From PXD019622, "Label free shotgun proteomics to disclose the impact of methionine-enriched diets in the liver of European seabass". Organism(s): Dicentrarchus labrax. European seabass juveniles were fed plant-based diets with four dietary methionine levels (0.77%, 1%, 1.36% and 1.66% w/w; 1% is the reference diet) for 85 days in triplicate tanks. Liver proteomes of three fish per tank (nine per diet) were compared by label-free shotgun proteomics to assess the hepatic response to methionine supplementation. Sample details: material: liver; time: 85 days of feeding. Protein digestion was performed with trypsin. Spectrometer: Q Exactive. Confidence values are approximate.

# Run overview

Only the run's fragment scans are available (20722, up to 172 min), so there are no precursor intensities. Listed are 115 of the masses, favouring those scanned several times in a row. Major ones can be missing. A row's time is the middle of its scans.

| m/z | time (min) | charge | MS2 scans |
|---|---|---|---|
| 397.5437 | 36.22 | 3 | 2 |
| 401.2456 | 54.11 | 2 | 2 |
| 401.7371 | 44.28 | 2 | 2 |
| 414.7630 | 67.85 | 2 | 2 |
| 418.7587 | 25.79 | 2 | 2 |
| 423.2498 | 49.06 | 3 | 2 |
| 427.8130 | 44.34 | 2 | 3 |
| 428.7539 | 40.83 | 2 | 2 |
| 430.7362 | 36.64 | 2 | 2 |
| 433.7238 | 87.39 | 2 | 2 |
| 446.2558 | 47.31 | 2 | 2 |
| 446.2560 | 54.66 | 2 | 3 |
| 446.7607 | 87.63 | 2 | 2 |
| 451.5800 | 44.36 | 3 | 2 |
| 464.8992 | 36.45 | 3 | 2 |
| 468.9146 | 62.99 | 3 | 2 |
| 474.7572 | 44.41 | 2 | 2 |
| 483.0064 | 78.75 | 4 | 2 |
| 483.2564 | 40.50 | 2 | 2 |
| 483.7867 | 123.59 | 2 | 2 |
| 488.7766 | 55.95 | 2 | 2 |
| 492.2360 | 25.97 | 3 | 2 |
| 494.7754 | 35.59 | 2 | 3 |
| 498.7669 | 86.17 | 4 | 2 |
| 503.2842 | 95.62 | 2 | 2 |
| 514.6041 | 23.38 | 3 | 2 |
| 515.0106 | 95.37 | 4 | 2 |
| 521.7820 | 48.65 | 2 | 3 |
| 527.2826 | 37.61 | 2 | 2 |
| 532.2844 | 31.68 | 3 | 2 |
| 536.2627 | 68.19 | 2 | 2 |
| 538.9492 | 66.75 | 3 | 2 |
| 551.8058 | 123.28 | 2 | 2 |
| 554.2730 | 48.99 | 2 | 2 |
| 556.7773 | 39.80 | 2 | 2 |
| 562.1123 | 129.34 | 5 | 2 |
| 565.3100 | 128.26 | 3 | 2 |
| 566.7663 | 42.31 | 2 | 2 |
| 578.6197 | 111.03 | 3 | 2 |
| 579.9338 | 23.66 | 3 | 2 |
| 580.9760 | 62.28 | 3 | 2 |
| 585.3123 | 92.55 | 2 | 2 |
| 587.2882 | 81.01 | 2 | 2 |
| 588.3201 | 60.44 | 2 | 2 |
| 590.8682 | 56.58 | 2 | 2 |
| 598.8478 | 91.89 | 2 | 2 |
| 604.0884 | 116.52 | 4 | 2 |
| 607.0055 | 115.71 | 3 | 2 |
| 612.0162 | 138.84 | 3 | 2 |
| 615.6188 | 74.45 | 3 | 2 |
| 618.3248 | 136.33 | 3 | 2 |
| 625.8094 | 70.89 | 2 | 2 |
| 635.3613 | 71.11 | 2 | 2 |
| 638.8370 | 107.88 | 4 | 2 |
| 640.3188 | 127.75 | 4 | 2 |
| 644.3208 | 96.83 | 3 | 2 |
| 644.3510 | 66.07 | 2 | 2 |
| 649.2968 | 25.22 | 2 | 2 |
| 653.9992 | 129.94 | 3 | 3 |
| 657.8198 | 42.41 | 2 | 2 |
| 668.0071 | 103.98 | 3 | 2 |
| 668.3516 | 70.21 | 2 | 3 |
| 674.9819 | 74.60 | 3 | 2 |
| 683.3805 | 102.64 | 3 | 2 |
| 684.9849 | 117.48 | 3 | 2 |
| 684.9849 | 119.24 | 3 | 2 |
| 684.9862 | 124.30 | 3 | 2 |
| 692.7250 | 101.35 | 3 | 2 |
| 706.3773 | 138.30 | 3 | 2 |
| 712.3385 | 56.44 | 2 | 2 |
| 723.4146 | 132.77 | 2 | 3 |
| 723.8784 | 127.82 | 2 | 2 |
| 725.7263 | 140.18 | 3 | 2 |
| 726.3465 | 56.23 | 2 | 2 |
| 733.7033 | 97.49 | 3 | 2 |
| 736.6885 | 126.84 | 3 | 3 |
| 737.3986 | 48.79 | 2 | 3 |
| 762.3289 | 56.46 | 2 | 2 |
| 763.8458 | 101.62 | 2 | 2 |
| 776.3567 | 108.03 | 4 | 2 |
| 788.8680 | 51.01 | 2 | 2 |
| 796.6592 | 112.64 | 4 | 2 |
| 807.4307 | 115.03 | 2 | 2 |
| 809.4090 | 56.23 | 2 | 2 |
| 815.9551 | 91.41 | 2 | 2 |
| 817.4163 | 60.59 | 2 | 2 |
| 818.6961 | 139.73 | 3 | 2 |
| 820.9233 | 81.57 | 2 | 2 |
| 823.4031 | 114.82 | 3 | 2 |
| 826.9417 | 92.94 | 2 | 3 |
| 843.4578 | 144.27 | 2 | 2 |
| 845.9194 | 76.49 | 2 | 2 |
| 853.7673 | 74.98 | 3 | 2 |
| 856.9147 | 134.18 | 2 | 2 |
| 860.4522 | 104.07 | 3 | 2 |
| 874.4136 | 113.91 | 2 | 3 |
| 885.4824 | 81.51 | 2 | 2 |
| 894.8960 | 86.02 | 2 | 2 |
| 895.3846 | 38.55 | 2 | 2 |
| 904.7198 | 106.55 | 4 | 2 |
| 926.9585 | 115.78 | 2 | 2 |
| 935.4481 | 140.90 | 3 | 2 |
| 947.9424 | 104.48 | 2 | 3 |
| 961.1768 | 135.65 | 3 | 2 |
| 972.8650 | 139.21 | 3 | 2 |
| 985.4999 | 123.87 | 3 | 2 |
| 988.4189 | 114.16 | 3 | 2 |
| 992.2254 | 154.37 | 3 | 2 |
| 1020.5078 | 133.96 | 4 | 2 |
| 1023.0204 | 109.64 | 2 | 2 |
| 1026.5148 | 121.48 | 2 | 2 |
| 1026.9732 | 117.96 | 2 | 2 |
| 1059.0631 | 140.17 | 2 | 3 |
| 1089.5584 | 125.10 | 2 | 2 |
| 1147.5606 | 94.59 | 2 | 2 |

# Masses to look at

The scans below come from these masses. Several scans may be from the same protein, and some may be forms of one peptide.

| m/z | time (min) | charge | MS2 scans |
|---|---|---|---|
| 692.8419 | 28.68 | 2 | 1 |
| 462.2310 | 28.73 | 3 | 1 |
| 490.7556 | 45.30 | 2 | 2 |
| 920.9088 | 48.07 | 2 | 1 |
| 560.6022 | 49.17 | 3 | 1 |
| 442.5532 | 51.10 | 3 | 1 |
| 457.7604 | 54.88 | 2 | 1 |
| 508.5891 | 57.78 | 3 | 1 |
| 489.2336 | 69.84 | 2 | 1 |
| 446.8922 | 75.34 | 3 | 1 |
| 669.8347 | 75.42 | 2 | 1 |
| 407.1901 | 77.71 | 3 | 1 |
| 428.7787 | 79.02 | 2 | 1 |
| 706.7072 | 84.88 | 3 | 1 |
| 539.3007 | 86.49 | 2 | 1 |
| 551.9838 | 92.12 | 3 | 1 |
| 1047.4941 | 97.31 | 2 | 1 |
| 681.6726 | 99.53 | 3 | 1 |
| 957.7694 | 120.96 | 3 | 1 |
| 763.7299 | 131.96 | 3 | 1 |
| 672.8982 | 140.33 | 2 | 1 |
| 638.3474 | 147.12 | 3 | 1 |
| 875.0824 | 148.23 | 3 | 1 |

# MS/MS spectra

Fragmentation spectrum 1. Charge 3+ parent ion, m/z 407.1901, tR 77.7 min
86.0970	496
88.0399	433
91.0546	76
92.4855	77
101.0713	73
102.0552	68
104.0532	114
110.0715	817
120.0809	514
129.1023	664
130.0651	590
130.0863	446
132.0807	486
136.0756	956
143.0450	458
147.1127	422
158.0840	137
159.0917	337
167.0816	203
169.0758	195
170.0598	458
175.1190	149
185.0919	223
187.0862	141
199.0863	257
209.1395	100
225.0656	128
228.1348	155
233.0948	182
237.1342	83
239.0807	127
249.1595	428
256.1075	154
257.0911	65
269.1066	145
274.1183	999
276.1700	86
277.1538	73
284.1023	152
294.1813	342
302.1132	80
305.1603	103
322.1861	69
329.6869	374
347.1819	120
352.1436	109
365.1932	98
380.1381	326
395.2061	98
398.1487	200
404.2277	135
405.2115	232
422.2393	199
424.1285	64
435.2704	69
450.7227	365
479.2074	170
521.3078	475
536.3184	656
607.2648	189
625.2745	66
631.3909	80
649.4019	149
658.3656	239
Peak assignments: {"88.0399": "a1", "101.0713": "imm(Q)", "102.0552": "imm(E)", "104.0532": "imm(M)", "110.0715": "imm(H)", "120.0809": "imm(F)", "129.1023": "y1-H2O", "130.0863": "y1-NH3", "147.1127": "y1", "159.0917": "imm(W)", "209.1395": "internal HV-CO", "228.1348": "internal VQ", "237.1342": "internal HV", "269.1066": "internal MH", "274.1183": "a2", "276.1700": "y2-H2O", "277.1538": "y2-NH3", "284.1023": "b2-H2O", "294.1813": "y2", "302.1132": "b2", "329.6869": "y5++", "365.1932": "internal HVQ", "380.1381": "internal EMH-H2O", "395.2061": "y6++", "398.1487": "internal EMH", "404.2277": "y3-H2O", "405.2115": "y3-NH3", "422.2393": "y3", "450.7227": "y7-H2O++", "521.3078": "y4", "658.3656": "y5"}
Best hit: DWEMHVQFK
Match probability: 99%

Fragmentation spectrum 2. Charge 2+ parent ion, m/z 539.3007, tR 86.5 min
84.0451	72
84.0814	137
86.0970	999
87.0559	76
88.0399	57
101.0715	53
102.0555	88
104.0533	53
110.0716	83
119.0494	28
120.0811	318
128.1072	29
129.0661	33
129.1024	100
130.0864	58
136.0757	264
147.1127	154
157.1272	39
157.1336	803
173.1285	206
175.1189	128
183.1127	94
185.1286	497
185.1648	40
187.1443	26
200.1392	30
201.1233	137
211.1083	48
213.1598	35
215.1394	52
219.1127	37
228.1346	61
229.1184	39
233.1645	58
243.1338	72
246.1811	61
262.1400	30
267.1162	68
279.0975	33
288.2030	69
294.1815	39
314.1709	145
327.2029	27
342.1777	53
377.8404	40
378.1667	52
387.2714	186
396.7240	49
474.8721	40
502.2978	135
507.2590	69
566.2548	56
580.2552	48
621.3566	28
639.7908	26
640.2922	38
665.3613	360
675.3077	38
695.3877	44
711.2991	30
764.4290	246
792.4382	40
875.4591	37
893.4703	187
Peak assignments: {"84.0451": "imm(E-H2O)", "86.0970": "imm(L/I)", "88.0399": "imm(D)", "102.0555": "imm(E)", "136.0757": "imm(Y)", "157.1336": "a2", "175.1189": "y1", "185.1286": "b2", "185.1648": "internal VI-CO", "201.1233": "internal EV-CO", "211.1083": "internal EV-H2O", "213.1598": "internal VI", "215.1394": "internal LE-CO", "229.1184": "internal EV", "243.1338": "internal LE", "279.0975": "internal YD", "288.2030": "y2", "314.1709": "b3", "378.1667": "internal VYD", "387.2714": "y3", "502.2978": "y4", "665.3613": "y5", "764.4290": "y6", "875.4591": "y7-H2O", "893.4703": "y7"}
Best hit: ALEVYDVIR
Match probability: 99%

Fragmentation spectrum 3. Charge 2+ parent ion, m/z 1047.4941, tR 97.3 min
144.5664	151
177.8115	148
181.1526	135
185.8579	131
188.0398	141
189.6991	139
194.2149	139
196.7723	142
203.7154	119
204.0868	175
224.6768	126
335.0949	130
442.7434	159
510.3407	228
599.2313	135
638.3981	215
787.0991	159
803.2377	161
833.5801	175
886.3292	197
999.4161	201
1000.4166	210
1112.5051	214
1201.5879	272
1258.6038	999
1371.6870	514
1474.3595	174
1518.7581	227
Peak assignments: {"510.3407": "y4", "638.3981": "y5", "1201.5879": "y10", "1258.6038": "y11", "1371.6870": "y12", "1518.7581": "y13"}
Best hit: STNGDTFLGGEDFDQHLLK
Match probability: 90%

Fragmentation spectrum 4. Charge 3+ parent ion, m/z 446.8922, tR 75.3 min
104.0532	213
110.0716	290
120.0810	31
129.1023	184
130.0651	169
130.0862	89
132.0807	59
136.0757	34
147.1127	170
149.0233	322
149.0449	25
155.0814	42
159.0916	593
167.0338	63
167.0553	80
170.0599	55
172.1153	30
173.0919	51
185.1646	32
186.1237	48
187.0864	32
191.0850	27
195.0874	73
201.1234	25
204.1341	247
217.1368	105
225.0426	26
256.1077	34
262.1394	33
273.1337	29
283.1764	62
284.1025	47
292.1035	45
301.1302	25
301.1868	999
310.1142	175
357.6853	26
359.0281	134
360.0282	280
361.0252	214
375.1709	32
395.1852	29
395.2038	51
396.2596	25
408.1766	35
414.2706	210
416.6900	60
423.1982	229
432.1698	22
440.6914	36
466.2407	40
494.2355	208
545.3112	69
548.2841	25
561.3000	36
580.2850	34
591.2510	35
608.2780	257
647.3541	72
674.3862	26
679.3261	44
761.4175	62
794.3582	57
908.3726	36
Peak assignments: {"104.0532": "imm(M)", "110.0716": "imm(H)", "129.1023": "y1-H2O", "130.0862": "y1-NH3", "147.1127": "y1", "155.0814": "internal PG", "159.0916": "imm(W)", "186.1237": "y2-H2O", "195.0874": "b2", "204.1341": "y2", "273.1337": "internal NW-CO", "283.1764": "y3-H2O", "292.1035": "b3-H2O", "301.1302": "internal NW", "301.1868": "y3", "310.1142": "b3", "357.6853": "y6-NH3++", "395.2038": "a4", "396.2596": "y4-H2O", "414.2706": "y4", "423.1982": "b4", "432.1698": "internal NWM", "466.2407": "a5", "494.2355": "b5", "545.3112": "y5", "580.2850": "a6", "591.2510": "b6-NH3", "608.2780": "b6", "794.3582": "b7", "908.3726": "b8-NH3"}
Best hit: HGDLANWMIPGK
Match probability: 99%

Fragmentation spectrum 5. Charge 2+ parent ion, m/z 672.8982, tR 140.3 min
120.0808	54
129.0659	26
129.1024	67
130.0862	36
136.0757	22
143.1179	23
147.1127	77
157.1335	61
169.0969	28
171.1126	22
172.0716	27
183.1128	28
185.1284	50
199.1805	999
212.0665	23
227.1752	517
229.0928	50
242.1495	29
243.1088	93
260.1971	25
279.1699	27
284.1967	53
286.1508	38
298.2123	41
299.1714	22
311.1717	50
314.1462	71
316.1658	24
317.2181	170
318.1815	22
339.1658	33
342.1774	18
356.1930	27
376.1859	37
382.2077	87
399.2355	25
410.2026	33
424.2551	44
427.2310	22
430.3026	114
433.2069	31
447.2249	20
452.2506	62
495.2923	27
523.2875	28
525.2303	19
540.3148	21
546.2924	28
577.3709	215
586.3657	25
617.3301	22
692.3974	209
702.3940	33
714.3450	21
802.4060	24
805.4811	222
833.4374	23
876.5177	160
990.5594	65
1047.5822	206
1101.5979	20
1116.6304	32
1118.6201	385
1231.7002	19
Peak assignments: {"120.0808": "imm(F)", "129.0659": "internal AG", "129.1024": "y1-H2O", "130.0862": "y1-NH3", "143.1179": "internal LG-CO", "147.1127": "y1", "157.1335": "internal LA-CO", "171.1126": "internal LG", "172.0716": "internal GN", "185.1284": "internal LA", "199.1805": "a2", "227.1752": "b2", "242.1495": "internal LAG", "243.1088": "internal AGN", "260.1971": "y2", "284.1967": "internal LGL", "298.2123": "b3", "299.1714": "internal NAL", "314.1462": "internal AGNA", "317.2181": "y3", "318.1815": "internal FLG", "356.1930": "internal LAGN", "376.1859": "internal LDF", "430.3026": "y4", "433.2069": "internal DFLG", "447.2249": "internal ALDF", "452.2506": "b5-NH3", "523.2875": "b6-NH3", "540.3148": "b6", "577.3709": "y5", "692.3974": "y6", "805.4811": "y7", "876.5177": "y8", "990.5594": "y9", "1047.5822": "y10", "1101.5979": "y11-NH3", "1118.6201": "y11", "1231.7002": "y12"}
Best hit: LLAGNALDFLGLK
Match probability: 99%

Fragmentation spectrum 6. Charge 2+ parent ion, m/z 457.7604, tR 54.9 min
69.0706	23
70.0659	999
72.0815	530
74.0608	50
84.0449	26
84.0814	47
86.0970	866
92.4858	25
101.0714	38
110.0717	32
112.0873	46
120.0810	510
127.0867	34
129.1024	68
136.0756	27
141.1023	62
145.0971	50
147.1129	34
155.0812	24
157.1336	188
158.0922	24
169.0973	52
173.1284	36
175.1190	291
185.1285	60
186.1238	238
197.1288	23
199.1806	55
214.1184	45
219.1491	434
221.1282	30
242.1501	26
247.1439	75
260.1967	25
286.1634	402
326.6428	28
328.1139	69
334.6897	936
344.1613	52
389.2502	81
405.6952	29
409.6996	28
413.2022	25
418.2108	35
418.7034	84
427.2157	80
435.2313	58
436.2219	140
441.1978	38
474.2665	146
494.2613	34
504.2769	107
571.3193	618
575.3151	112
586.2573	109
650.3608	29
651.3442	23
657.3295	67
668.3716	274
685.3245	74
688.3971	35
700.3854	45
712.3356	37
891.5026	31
Peak assignments: {"70.0659": "imm(P)", "72.0815": "imm(V)", "84.0449": "imm(E-H2O)", "86.0970": "imm(L/I)", "112.0873": "imm(R-NH3)", "120.0810": "imm(F)", "127.0867": "internal PG-CO", "155.0812": "internal PG", "158.0922": "y1-NH3", "175.1190": "y1", "197.1288": "internal VP", "219.1491": "a2", "247.1439": "b2", "286.1634": "y5++", "334.6897": "y6++", "474.2665": "y4", "494.2613": "internal PPGLE", "571.3193": "y5", "650.3608": "y6-H2O", "651.3442": "y6-NH3", "668.3716": "y6"}
Best hit: FVPPGLER
Match probability: 80%

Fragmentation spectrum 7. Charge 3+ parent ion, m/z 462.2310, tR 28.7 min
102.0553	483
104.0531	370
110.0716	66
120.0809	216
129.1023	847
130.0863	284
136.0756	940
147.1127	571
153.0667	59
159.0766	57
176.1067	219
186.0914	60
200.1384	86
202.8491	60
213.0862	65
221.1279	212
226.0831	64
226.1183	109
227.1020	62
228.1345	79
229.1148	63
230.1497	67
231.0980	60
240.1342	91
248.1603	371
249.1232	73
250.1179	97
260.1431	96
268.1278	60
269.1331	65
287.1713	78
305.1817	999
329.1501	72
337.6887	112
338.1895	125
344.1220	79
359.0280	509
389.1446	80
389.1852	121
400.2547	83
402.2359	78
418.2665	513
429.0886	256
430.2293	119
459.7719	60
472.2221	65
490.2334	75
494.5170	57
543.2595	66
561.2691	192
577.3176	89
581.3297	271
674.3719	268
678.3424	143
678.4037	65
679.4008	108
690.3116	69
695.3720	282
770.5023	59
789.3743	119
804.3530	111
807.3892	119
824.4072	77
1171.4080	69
Peak assignments: {"102.0553": "imm(E)", "104.0531": "imm(M)", "129.1023": "y1-H2O", "130.0863": "y1-NH3", "136.0756": "imm(Y)", "147.1127": "y1", "159.0766": "internal GT", "186.0914": "b3-H2O++", "213.0862": "internal ET-H2O", "230.1497": "y2-H2O", "231.0980": "internal ET", "248.1603": "y2", "260.1431": "b2", "287.1713": "y3-H2O", "305.1817": "y3", "389.1852": "b3", "400.2547": "y4-H2O", "418.2665": "y4", "430.2293": "internal KETA", "472.2221": "b4-H2O", "490.2334": "b4", "543.2595": "b5-H2O", "561.2691": "b5", "581.3297": "y5", "678.3424": "y6-NH3", "690.3116": "b6", "695.3720": "y6", "804.3530": "b7", "807.3892": "y7-NH3", "824.4072": "y7"}
Best hit: MKETAENYLGTK
Match probability: 99%

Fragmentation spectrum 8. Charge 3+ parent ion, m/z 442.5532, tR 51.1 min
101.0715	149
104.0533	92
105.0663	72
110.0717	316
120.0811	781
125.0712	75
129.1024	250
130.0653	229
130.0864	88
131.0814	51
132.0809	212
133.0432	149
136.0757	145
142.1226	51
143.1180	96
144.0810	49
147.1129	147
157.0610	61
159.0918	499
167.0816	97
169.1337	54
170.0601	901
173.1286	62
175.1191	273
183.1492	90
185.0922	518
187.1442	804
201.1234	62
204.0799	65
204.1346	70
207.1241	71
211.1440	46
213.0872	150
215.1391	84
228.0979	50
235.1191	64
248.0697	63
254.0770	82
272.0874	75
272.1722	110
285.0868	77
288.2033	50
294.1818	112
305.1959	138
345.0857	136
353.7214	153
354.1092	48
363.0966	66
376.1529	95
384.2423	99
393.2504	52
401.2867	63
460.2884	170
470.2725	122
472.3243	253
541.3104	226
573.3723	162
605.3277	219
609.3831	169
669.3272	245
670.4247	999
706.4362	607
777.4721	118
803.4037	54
Peak assignments: {"110.0717": "imm(H)", "133.0432": "imm(C(cam))", "159.0918": "imm(W)", "175.1191": "y1", "288.2033": "y2", "305.1959": "y5++", "345.0857": "internal DSC[+57.0215]-H2O", "353.7214": "y6++", "363.0966": "internal DSC[+57.0215]", "401.2867": "y3", "472.3243": "y4", "609.3831": "y5", "706.4362": "y6", "777.4721": "y7"}
Best hit: WDSC[+57.0215]APHALLR
Match probability: 99%

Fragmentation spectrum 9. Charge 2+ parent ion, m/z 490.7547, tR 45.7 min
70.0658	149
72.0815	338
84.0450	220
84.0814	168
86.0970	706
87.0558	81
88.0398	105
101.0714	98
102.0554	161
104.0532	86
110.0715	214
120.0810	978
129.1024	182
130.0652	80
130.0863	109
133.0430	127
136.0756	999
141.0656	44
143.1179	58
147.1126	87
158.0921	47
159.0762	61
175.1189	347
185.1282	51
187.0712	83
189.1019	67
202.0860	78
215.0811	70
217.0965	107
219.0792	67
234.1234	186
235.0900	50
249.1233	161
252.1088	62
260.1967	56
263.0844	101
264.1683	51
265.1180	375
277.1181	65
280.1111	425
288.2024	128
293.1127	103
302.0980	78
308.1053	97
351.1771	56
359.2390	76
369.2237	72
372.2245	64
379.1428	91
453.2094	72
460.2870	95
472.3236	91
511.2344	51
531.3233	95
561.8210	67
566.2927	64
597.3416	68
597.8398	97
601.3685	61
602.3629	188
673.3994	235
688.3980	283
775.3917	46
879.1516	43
Peak assignments: {"86.0970": "imm(L/I)", "120.0810": "imm(F)", "133.0430": "a1", "158.0921": "y1-NH3", "175.1189": "y1", "280.1111": "a2", "288.2024": "y2", "308.1053": "b2", "372.2245": "y3-NH3", "379.1428": "b3", "460.2870": "y4", "531.3233": "y5", "602.3629": "y6", "673.3994": "y7"}
Best hit: C[+57.0215]FAAAATLR
Match probability: 80%

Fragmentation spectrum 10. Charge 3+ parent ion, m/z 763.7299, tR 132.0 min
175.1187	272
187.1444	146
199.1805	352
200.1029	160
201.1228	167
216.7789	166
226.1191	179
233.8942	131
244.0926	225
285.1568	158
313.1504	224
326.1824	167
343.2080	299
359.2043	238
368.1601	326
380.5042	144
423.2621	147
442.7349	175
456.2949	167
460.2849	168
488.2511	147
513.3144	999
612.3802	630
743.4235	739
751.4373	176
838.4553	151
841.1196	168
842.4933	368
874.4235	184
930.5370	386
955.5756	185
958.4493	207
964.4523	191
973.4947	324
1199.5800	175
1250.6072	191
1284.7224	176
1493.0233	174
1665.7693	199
Peak assignments: {"175.1187": "y1", "226.1191": "internal PQ", "313.1504": "b4-H2O", "326.1824": "y3-NH3", "343.2080": "y3", "456.2949": "y4", "513.3144": "y5", "612.3802": "y6", "743.4235": "y7", "842.4933": "y8", "955.5756": "y9", "1284.7224": "y12"}
Best hit: GSSVPQFTNSPTMIVMVGLPAR
Match probability: 90%

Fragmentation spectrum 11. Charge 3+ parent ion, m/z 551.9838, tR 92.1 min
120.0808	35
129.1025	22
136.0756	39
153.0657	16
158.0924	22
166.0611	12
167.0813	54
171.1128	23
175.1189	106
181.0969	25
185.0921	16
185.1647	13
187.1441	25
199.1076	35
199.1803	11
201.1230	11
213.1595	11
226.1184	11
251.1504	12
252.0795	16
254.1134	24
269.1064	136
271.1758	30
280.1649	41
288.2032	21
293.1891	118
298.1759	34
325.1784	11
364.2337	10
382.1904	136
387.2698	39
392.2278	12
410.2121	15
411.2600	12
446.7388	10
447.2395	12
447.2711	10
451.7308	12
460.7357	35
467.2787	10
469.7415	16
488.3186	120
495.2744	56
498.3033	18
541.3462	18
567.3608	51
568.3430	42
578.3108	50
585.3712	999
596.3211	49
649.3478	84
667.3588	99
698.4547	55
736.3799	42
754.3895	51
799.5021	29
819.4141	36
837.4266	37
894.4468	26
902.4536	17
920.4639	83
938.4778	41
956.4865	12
Peak assignments: {"158.0924": "y1-NH3", "171.1128": "internal PT-CO", "175.1189": "y1", "181.0969": "internal PT-H2O", "185.1647": "internal VL-CO", "199.1076": "internal PT", "201.1230": "internal TV", "213.1595": "internal VL", "251.1504": "internal HL", "269.1064": "b2", "271.1758": "y2-NH3", "280.1649": "internal PTV-H2O", "288.2032": "y2", "293.1891": "y5++", "298.1759": "internal PTV", "325.1784": "b6-H2O++", "364.2337": "internal HLL", "382.1904": "b3", "387.2698": "y3", "411.2600": "internal IPTV", "467.2787": "a4", "469.7415": "b9-H2O++", "488.3186": "y4", "495.2744": "b4", "567.3608": "y5-H2O", "568.3430": "y5-NH3", "578.3108": "b5-H2O", "585.3712": "y5", "596.3211": "b5", "649.3478": "b6-H2O", "667.3588": "b6", "698.4547": "y6", "736.3799": "b7-H2O", "754.3895": "b7", "799.5021": "y7", "837.4266": "b8-H2O", "938.4778": "b9-H2O", "956.4865": "b9"}
Best hit: MHLLTASTTIPTVLR
Match probability: 99%

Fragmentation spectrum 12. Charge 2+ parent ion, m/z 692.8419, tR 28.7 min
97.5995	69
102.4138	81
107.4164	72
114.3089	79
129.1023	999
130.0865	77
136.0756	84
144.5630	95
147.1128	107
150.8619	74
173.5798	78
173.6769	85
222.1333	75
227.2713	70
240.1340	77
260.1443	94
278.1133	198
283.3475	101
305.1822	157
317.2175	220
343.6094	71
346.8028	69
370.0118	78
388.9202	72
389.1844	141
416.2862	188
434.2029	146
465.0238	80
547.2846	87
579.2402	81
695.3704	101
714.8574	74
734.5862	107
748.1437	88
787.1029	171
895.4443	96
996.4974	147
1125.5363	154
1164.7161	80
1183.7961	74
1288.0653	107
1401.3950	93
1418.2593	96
The same neutral mass as scan 7, in a different charge state and at about the same time. The peaks in common include that scan's b2, b3, y1, y3 and y6.
Peak assignments: {"129.1023": "y1-H2O", "130.0865": "y1-NH3", "136.0756": "imm(Y)", "147.1128": "y1", "260.1443": "b2", "305.1822": "y3", "389.1844": "b3", "695.3704": "y6", "895.4443": "y8", "996.4974": "y9", "1125.5363": "y10"}
Best hit: MKETAENYLGTK
Match probability: 99%

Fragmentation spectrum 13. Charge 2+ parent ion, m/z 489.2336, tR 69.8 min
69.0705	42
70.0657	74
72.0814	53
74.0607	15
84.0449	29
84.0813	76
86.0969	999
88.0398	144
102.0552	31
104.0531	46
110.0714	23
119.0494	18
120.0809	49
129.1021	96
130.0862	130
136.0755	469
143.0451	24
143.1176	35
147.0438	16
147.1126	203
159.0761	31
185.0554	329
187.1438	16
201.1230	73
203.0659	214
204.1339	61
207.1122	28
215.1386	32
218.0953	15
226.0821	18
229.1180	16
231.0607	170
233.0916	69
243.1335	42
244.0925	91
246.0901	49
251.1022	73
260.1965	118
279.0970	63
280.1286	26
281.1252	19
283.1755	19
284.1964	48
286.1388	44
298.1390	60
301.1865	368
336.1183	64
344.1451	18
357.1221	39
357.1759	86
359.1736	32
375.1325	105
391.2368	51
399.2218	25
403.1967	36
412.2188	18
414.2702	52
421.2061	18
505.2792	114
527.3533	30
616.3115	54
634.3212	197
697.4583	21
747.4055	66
Peak assignments: {"84.0449": "imm(E-H2O)", "84.0813": "imm(K-NH3)", "86.0969": "imm(L/I)", "88.0398": "a1", "102.0552": "imm(E)", "104.0531": "imm(M)", "129.1021": "y1-H2O", "130.0862": "y1-NH3", "147.1126": "y1", "201.1230": "internal DI-CO", "203.0659": "a2", "215.1386": "internal IE-CO", "218.0953": "internal NM-CO", "226.0821": "internal EN-H2O", "229.1180": "internal DI", "231.0607": "b2", "243.1335": "internal IE", "244.0925": "internal EN", "246.0901": "internal NM", "260.1965": "y2", "344.1451": "b3", "357.1221": "internal ENM-H2O", "357.1759": "internal IEN", "359.1736": "internal NMI", "375.1325": "internal ENM", "391.2368": "y3", "505.2792": "y4", "616.3115": "y5-H2O", "634.3212": "y5", "747.4055": "y6"}
Best hit: DDIENMIK
Match probability: 99%
Probably co-isolated: YDGIILPGK, 2+, precursor 488.28. Ions: y2 204.1339, b2 279.0970, y3 301.1865, b3 336.1183, y4 414.2702, y5 527.3533, y7 697.4583

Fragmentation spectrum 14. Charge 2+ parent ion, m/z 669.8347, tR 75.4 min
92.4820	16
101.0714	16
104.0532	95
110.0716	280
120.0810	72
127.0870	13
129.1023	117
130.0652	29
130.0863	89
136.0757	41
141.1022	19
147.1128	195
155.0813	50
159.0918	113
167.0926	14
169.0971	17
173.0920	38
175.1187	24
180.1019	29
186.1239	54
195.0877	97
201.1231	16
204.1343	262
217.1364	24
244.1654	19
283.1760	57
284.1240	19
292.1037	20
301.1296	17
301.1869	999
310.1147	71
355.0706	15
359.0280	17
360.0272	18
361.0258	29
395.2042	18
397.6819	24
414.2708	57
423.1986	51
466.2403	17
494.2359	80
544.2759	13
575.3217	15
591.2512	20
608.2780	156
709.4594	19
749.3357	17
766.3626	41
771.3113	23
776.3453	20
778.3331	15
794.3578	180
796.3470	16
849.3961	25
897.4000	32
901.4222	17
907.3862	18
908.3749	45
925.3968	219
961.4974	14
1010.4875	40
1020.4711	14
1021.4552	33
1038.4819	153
The same neutral mass as scan 4, at another charge and at about the same time. The peaks in common include that scan's b4, b5, b6, b7, y1, y2, y3 and y4.
Peak assignments: {"104.0532": "imm(M)", "110.0716": "imm(H)", "127.0870": "internal PG-CO", "129.1023": "y1-H2O", "130.0863": "y1-NH3", "147.1128": "y1", "155.0813": "internal PG", "159.0918": "imm(W)", "167.0926": "a2", "186.1239": "y2-H2O", "195.0877": "b2", "204.1343": "y2", "283.1760": "y3-H2O", "292.1037": "b3-H2O", "301.1296": "internal NW", "301.1869": "y3", "310.1147": "b3", "395.2042": "a4", "397.6819": "b7++", "414.2708": "y4", "423.1986": "b4", "466.2403": "a5", "494.2359": "b5", "591.2512": "b6-NH3", "608.2780": "b6", "766.3626": "a7", "776.3453": "b7-H2O", "794.3578": "b7", "897.4000": "a8", "907.3862": "b8-H2O", "908.3749": "b8-NH3", "925.3968": "b8", "1010.4875": "a9", "1020.4711": "b9-H2O", "1021.4552": "b9-NH3", "1038.4819": "b9"}
Best hit: HGDLANWMIPGK
Match probability: 99%

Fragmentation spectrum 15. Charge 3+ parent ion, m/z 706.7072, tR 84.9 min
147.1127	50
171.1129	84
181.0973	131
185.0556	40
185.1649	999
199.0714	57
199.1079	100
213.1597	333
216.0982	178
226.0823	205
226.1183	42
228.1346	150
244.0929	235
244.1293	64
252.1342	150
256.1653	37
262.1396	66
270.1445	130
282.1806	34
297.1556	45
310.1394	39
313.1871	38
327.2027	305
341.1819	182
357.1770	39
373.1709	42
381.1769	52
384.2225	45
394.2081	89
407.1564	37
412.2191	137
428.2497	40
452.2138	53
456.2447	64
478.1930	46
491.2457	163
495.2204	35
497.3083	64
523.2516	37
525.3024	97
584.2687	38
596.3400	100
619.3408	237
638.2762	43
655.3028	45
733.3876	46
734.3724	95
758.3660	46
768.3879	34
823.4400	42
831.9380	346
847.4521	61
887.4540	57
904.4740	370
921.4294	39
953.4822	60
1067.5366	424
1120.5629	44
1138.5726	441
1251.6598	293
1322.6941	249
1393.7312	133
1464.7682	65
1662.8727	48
Peak assignments: {"147.1127": "y1", "171.1129": "internal GL", "181.0973": "internal PT-H2O", "185.1649": "a2", "199.1079": "internal PT", "213.1597": "b2", "216.0982": "internal NE-CO", "226.0823": "internal NE-H2O", "228.1346": "internal IN", "244.0929": "internal NE", "244.1293": "y2-H2O", "252.1342": "internal PTA-H2O", "256.1653": "internal AAL", "262.1396": "y2", "270.1445": "internal PTA", "327.2027": "b3", "341.1819": "internal PTAA", "357.1770": "internal INE", "373.1709": "y3-NH3", "412.2191": "internal PTAAA", "428.2497": "a4", "456.2447": "b4", "491.2457": "y4", "525.3024": "internal PTAAAL", "619.3408": "y5", "734.3724": "y6", "831.9380": "y16++", "847.4521": "y7", "887.4540": "y8-NH3", "904.4740": "y8", "953.4822": "y18++", "1067.5366": "y9", "1120.5629": "y10-H2O", "1138.5726": "y10", "1251.6598": "y11", "1322.6941": "y12", "1393.7312": "y13", "1464.7682": "y14", "1662.8727": "y16"}
Best hit: VINEPTAAALAYGLDKTQDK
Match probability: 99%

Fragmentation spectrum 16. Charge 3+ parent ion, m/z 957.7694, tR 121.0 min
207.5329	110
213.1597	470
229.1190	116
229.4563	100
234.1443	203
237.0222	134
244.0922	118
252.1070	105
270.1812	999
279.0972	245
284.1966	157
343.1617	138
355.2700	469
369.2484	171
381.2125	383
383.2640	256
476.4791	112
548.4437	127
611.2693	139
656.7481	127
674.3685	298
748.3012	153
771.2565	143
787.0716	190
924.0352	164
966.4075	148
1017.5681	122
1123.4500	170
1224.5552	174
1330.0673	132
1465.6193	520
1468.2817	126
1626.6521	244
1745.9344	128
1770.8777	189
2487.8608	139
Peak assignments: {"213.1597": "b2", "234.1443": "y2", "270.1812": "b3", "284.1966": "internal LGI", "343.1617": "internal VEN", "355.2700": "a4", "381.2125": "y3", "383.2640": "b4", "771.2565": "internal PHC[+57.0215]SEC[+57.0215]", "1330.0673": "y23++", "1465.6193": "y12"}
Best hit: VLGIVENMSGFVC[+57.0215]PHC[+57.0215]SEC[+57.0215]SNIFSK
Match probability: 90%

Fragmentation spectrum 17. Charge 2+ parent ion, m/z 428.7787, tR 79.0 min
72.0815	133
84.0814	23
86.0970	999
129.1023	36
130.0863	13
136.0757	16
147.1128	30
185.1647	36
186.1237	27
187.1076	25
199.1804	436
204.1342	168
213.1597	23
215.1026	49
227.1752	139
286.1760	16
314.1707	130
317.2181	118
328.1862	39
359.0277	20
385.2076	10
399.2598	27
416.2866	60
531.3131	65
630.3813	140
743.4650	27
Peak assignments: {"72.0815": "imm(V)", "84.0814": "imm(K-NH3)", "86.0970": "imm(L/I)", "129.1023": "y1-H2O", "130.0863": "y1-NH3", "147.1128": "y1", "185.1647": "internal LV-CO", "186.1237": "y2-H2O", "187.1076": "y2-NH3", "199.1804": "a2", "204.1342": "y2", "213.1597": "internal LV", "215.1026": "internal VD", "227.1752": "b2", "314.1707": "internal VDV", "317.2181": "y3", "328.1862": "internal LVD", "385.2076": "internal DVIG", "399.2598": "y4-NH3", "416.2866": "y4", "531.3131": "y5", "630.3813": "y6", "743.4650": "y7"}
Best hit: LLVDVIGK
Match probability: 99%

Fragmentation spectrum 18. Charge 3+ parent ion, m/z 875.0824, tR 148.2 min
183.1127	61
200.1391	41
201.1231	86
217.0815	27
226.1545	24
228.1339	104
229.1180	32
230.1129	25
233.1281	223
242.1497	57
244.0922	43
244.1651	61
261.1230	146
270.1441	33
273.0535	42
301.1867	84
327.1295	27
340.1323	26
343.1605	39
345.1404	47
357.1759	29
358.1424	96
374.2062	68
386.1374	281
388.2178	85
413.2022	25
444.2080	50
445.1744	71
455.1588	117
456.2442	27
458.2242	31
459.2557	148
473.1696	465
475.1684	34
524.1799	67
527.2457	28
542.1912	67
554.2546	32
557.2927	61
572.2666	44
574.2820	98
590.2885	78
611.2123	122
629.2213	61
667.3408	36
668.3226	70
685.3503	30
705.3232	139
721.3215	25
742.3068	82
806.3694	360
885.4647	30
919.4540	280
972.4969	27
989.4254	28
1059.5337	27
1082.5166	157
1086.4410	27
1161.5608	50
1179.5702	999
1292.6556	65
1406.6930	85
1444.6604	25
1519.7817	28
Peak assignments: {"183.1127": "internal LS-H2O", "200.1391": "internal IN-CO", "201.1231": "internal LS", "217.0815": "internal TD", "226.1545": "y2-H2O", "228.1339": "internal IN", "229.1180": "internal DI", "230.1129": "internal QT", "233.1281": "internal PY-CO", "242.1497": "internal LQ", "244.1651": "y2", "261.1230": "internal PY", "273.0535": "b2", "301.1867": "y3", "327.1295": "internal QTD-H2O", "343.1605": "internal DIN", "345.1404": "internal QTD", "358.1424": "a3", "374.2062": "internal LPY", "386.1374": "b3", "388.2178": "y4", "444.2080": "internal TDIN", "445.1744": "a4", "455.1588": "b4-H2O", "456.2442": "internal DINL", "458.2242": "internal LQTD", "459.2557": "y5", "473.1696": "b4", "542.1912": "b5-H2O", "574.2820": "y6", "590.2885": "y11++", "629.2213": "b6-H2O", "705.3232": "y7", "721.3215": "internal PYLTMD", "742.3068": "b7-H2O", "806.3694": "y8", "919.4540": "y9", "989.4254": "b9", "1082.5166": "y10", "1086.4410": "b10-H2O", "1161.5608": "y11-H2O", "1179.5702": "y11", "1292.6556": "y12", "1406.6930": "y13", "1444.6604": "b13", "1519.7817": "y14"}
Best hit: C[+39.9949]ELSSSLQTDINLPYLTMDASGPK
Match probability: 75%

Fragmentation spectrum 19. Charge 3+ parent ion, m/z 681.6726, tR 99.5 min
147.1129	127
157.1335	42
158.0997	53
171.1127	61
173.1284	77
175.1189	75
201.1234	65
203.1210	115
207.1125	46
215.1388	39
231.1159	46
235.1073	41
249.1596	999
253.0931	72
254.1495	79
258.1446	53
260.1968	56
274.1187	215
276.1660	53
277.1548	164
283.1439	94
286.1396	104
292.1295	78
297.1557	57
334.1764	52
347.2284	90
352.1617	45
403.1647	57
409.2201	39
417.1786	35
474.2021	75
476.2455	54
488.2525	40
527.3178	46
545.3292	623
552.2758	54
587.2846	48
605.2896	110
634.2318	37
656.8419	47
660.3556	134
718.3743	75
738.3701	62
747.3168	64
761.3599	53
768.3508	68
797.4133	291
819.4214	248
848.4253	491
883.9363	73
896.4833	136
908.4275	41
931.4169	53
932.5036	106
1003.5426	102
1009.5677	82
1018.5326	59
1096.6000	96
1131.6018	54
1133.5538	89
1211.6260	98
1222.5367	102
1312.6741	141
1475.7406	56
Peak assignments: {"147.1129": "y1", "171.1127": "internal LG", "173.1284": "internal SL-CO", "201.1234": "internal SL", "207.1125": "internal SF-CO", "235.1073": "internal SF", "249.1596": "a2", "253.0931": "internal HD", "258.1446": "internal LGS", "260.1968": "y2", "274.1187": "internal GSF-H2O", "277.1548": "b2", "286.1396": "internal PTS", "292.1295": "internal GSF", "334.1764": "b3", "347.2284": "y3", "352.1617": "internal VHD", "527.3178": "y5-H2O", "545.3292": "y5", "656.8419": "y12++", "660.3556": "y6", "738.3701": "y13++", "797.4133": "y7", "883.9363": "y16++", "896.4833": "y8", "1009.5677": "y9", "1096.6000": "y10", "1211.6260": "y11", "1312.6741": "y12", "1475.7406": "y13"}
Best hit: YLGSFYTDSLVHDPTSLK
Match probability: 99%

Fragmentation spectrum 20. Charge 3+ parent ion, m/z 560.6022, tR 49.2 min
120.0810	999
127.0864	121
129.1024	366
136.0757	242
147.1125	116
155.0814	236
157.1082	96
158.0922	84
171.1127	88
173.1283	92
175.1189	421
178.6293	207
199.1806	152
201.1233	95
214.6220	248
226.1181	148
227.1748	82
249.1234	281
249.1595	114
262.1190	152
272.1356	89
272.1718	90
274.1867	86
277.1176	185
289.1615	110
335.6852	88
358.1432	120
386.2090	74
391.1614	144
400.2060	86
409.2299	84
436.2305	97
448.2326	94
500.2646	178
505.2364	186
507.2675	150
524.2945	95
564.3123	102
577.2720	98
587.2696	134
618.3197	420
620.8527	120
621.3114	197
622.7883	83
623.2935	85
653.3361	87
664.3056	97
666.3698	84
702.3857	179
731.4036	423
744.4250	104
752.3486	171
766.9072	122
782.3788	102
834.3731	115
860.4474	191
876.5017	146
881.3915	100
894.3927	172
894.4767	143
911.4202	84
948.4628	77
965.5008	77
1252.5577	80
Peak assignments: {"120.0810": "imm(F)", "157.1082": "b2++", "158.0922": "y1-NH3", "175.1189": "y1", "214.6220": "b3++", "272.1356": "y2-NH3", "289.1615": "y2", "335.6852": "b5++", "400.2060": "b6++", "436.2305": "y3", "507.2675": "y4", "524.2945": "b4-NH3", "587.2696": "b9++", "621.3114": "y5", "622.7883": "b10++", "623.2935": "b10++ iso1", "653.3361": "b5-NH3", "752.3486": "y6", "782.3788": "b6-NH3", "881.3915": "y7", "911.4202": "b7-NH3", "1252.5577": "y10"}
Best hit: RRDLEEEMNAFNR
Match probability: 99%

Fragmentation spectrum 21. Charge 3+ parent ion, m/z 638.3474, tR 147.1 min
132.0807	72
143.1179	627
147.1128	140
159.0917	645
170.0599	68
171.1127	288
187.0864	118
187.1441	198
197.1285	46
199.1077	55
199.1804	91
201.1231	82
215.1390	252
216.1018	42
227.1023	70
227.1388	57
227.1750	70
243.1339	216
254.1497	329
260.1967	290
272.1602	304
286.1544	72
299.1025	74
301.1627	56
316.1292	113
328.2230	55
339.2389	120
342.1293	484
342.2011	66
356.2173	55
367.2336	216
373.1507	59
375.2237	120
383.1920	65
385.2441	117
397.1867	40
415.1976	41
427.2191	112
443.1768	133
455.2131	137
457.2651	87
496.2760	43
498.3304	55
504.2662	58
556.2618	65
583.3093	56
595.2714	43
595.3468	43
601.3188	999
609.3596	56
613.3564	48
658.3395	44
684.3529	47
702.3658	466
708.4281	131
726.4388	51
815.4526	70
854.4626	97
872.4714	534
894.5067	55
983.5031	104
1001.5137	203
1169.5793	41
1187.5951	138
Peak assignments: {"143.1179": "a2", "147.1128": "y1", "159.0917": "imm(W)", "171.1127": "b2", "187.1441": "internal LT-CO", "197.1285": "internal LT-H2O", "199.1077": "internal TP", "199.1804": "internal LI-CO", "215.1390": "internal LT", "227.1023": "internal PE", "227.1750": "internal LI", "243.1339": "internal IE", "254.1497": "b3-H2O", "260.1967": "y2", "272.1602": "b3", "286.1544": "internal VW", "301.1627": "y5++", "316.1292": "internal WE", "328.2230": "internal LTL", "342.1293": "internal PED", "342.2011": "internal IEV", "356.2173": "internal LIE", "367.2336": "b4-H2O", "373.1507": "internal WEG", "375.2237": "y3", "385.2441": "b4", "397.1867": "internal EVW-H2O", "415.1976": "internal EVW", "443.1768": "internal TPED", "455.2131": "internal PEDI", "457.2651": "internal TLIE", "498.3304": "b5", "504.2662": "y4", "583.3093": "y5-H2O", "601.3188": "y5", "609.3596": "b6-H2O", "684.3529": "y6-H2O", "702.3658": "y6", "708.4281": "b7-H2O", "726.4388": "b7", "815.4526": "y7", "854.4626": "y8-H2O", "872.4714": "y8", "894.5067": "b8-H2O", "983.5031": "y9-H2O", "1001.5137": "y9", "1169.5793": "y10-H2O", "1187.5951": "y10"}
Best hit: GLTLIEVWEGLTPEDIK
Match probability: 99%

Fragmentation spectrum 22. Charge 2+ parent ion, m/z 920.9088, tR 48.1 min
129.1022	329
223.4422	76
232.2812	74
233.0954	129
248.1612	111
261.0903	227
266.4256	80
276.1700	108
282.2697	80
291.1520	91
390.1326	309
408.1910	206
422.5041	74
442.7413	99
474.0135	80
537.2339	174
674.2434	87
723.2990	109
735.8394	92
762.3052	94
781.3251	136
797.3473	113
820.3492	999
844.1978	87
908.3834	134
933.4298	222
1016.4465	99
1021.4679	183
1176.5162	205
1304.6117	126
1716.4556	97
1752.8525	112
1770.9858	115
Peak assignments: {"129.1022": "y1-H2O", "233.0954": "a2", "248.1612": "y2", "261.0903": "b2", "276.1700": "internal FK", "390.1326": "b3", "408.1910": "y3", "537.2339": "y4", "674.2434": "internal PADEC[+57.0215]T", "723.2990": "y6", "762.3052": "b6-H2O", "820.3492": "y7", "908.3834": "b7", "933.4298": "y8", "1021.4679": "b8", "1176.5162": "y10", "1304.6117": "y11"}
Best hit: MEEFKDQLPADEC[+57.0215]TK
Match probability: 99%

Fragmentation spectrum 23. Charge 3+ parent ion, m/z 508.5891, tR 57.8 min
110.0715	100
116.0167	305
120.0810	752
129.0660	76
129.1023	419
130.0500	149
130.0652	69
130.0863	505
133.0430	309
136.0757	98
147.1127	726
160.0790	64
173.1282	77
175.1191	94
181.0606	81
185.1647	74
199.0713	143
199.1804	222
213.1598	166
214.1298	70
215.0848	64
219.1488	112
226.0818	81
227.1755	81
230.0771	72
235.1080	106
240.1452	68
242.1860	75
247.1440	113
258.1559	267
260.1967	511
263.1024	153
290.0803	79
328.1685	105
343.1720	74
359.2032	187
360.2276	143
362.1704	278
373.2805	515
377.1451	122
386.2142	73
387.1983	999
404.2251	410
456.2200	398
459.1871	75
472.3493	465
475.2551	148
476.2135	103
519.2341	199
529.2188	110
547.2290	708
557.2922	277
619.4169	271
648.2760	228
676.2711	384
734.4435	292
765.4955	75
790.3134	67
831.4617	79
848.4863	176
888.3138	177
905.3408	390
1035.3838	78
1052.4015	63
Peak assignments: none
Best hit: unknown

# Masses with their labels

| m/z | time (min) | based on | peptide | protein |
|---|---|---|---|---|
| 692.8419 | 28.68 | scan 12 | MKETAENYLGTK | hspa9 |
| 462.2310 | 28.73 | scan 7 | MKETAENYLGTK | hspa9 |
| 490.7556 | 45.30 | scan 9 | C[+57.0215]FAAAATLR (uncertain) | si:ch211-198a12.6, if the peptide is right |
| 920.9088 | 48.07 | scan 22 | MEEFKDQLPADEC[+57.0215]TK | hspa9 |
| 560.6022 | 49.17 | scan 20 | RRDLEEEMNAFNR | Septin (A0A8P4KTQ7) |
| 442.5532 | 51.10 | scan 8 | WDSC[+57.0215]APHALLR | inpp1 |
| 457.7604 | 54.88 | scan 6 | FVPPGLER (uncertain) | APOA1BP, if the peptide is right |
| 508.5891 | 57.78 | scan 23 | no label | - |
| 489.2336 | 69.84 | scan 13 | DDIENMIK | hspa9 |
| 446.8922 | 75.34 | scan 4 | HGDLANWMIPGK | oxct1a |
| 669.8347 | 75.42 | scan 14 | HGDLANWMIPGK | oxct1a |
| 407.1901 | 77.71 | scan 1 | DWEMHVQFK | lman2 |
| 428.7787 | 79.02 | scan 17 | LLVDVIGK | acmsd |
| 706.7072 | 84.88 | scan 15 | VINEPTAAALAYGLDKTQDK | hspa9 |
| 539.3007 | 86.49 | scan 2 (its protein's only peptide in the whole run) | ALEVYDVIR | Cytosolic iron-sulfur assembly component 2A (A0A8P4KLN1) (rests on one peptide) |
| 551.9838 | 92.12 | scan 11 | MHLLTASTTIPTVLR | Fibrinogen gamma chain (A0A8C4IIX8) |
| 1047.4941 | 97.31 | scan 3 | STNGDTFLGGEDFDQHLLK | hspa9 |
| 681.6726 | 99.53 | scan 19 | YLGSFYTDSLVHDPTSLK | acmsd |
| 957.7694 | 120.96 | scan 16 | VLGIVENMSGFVC[+57.0215]PHC[+57.0215]SEC[+57.0215]SNIFSK | NUBP2 |
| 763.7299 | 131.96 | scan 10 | GSSVPQFTNSPTMIVMVGLPAR | 6-phosphofructo-2-kinase domain-containing protein (A0A8P4FVF3) |
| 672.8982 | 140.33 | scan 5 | LLAGNALDFLGLK | acmsd |
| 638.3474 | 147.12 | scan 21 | GLTLIEVWEGLTPEDIK | oxct1a |
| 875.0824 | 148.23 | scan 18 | C[+39.9949]ELSSSLQTDINLPYLTMDASGPK (uncertain) | hspa9, if the peptide is right |

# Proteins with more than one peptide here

- Scans 3, 7, 12, 13, 15 and 22: 5 peptides of Stress-70 protein, mitochondrial (hspa9, A0A8C4HGC6). These scans cover residues 174-185, 219-238, 266-284, 556-563 and 596-610 of its 685 residues. Scan 18 may belong here too.
- Scans 4, 14 and 21: 2 peptides of Succinyl-CoA:3-ketoacid-coenzyme A transferase (oxct1a, A0A8C4H571). These scans cover residues 419-430 and 495-511 of its 530 residues.
- Scans 5, 17 and 19: 3 peptides of 2-amino-3-carboxymuconate-6-semialdehyde decarboxylase (acmsd, A0A8C4F9M6). These scans cover residues 258-283 and 319-331 of its 336 residues.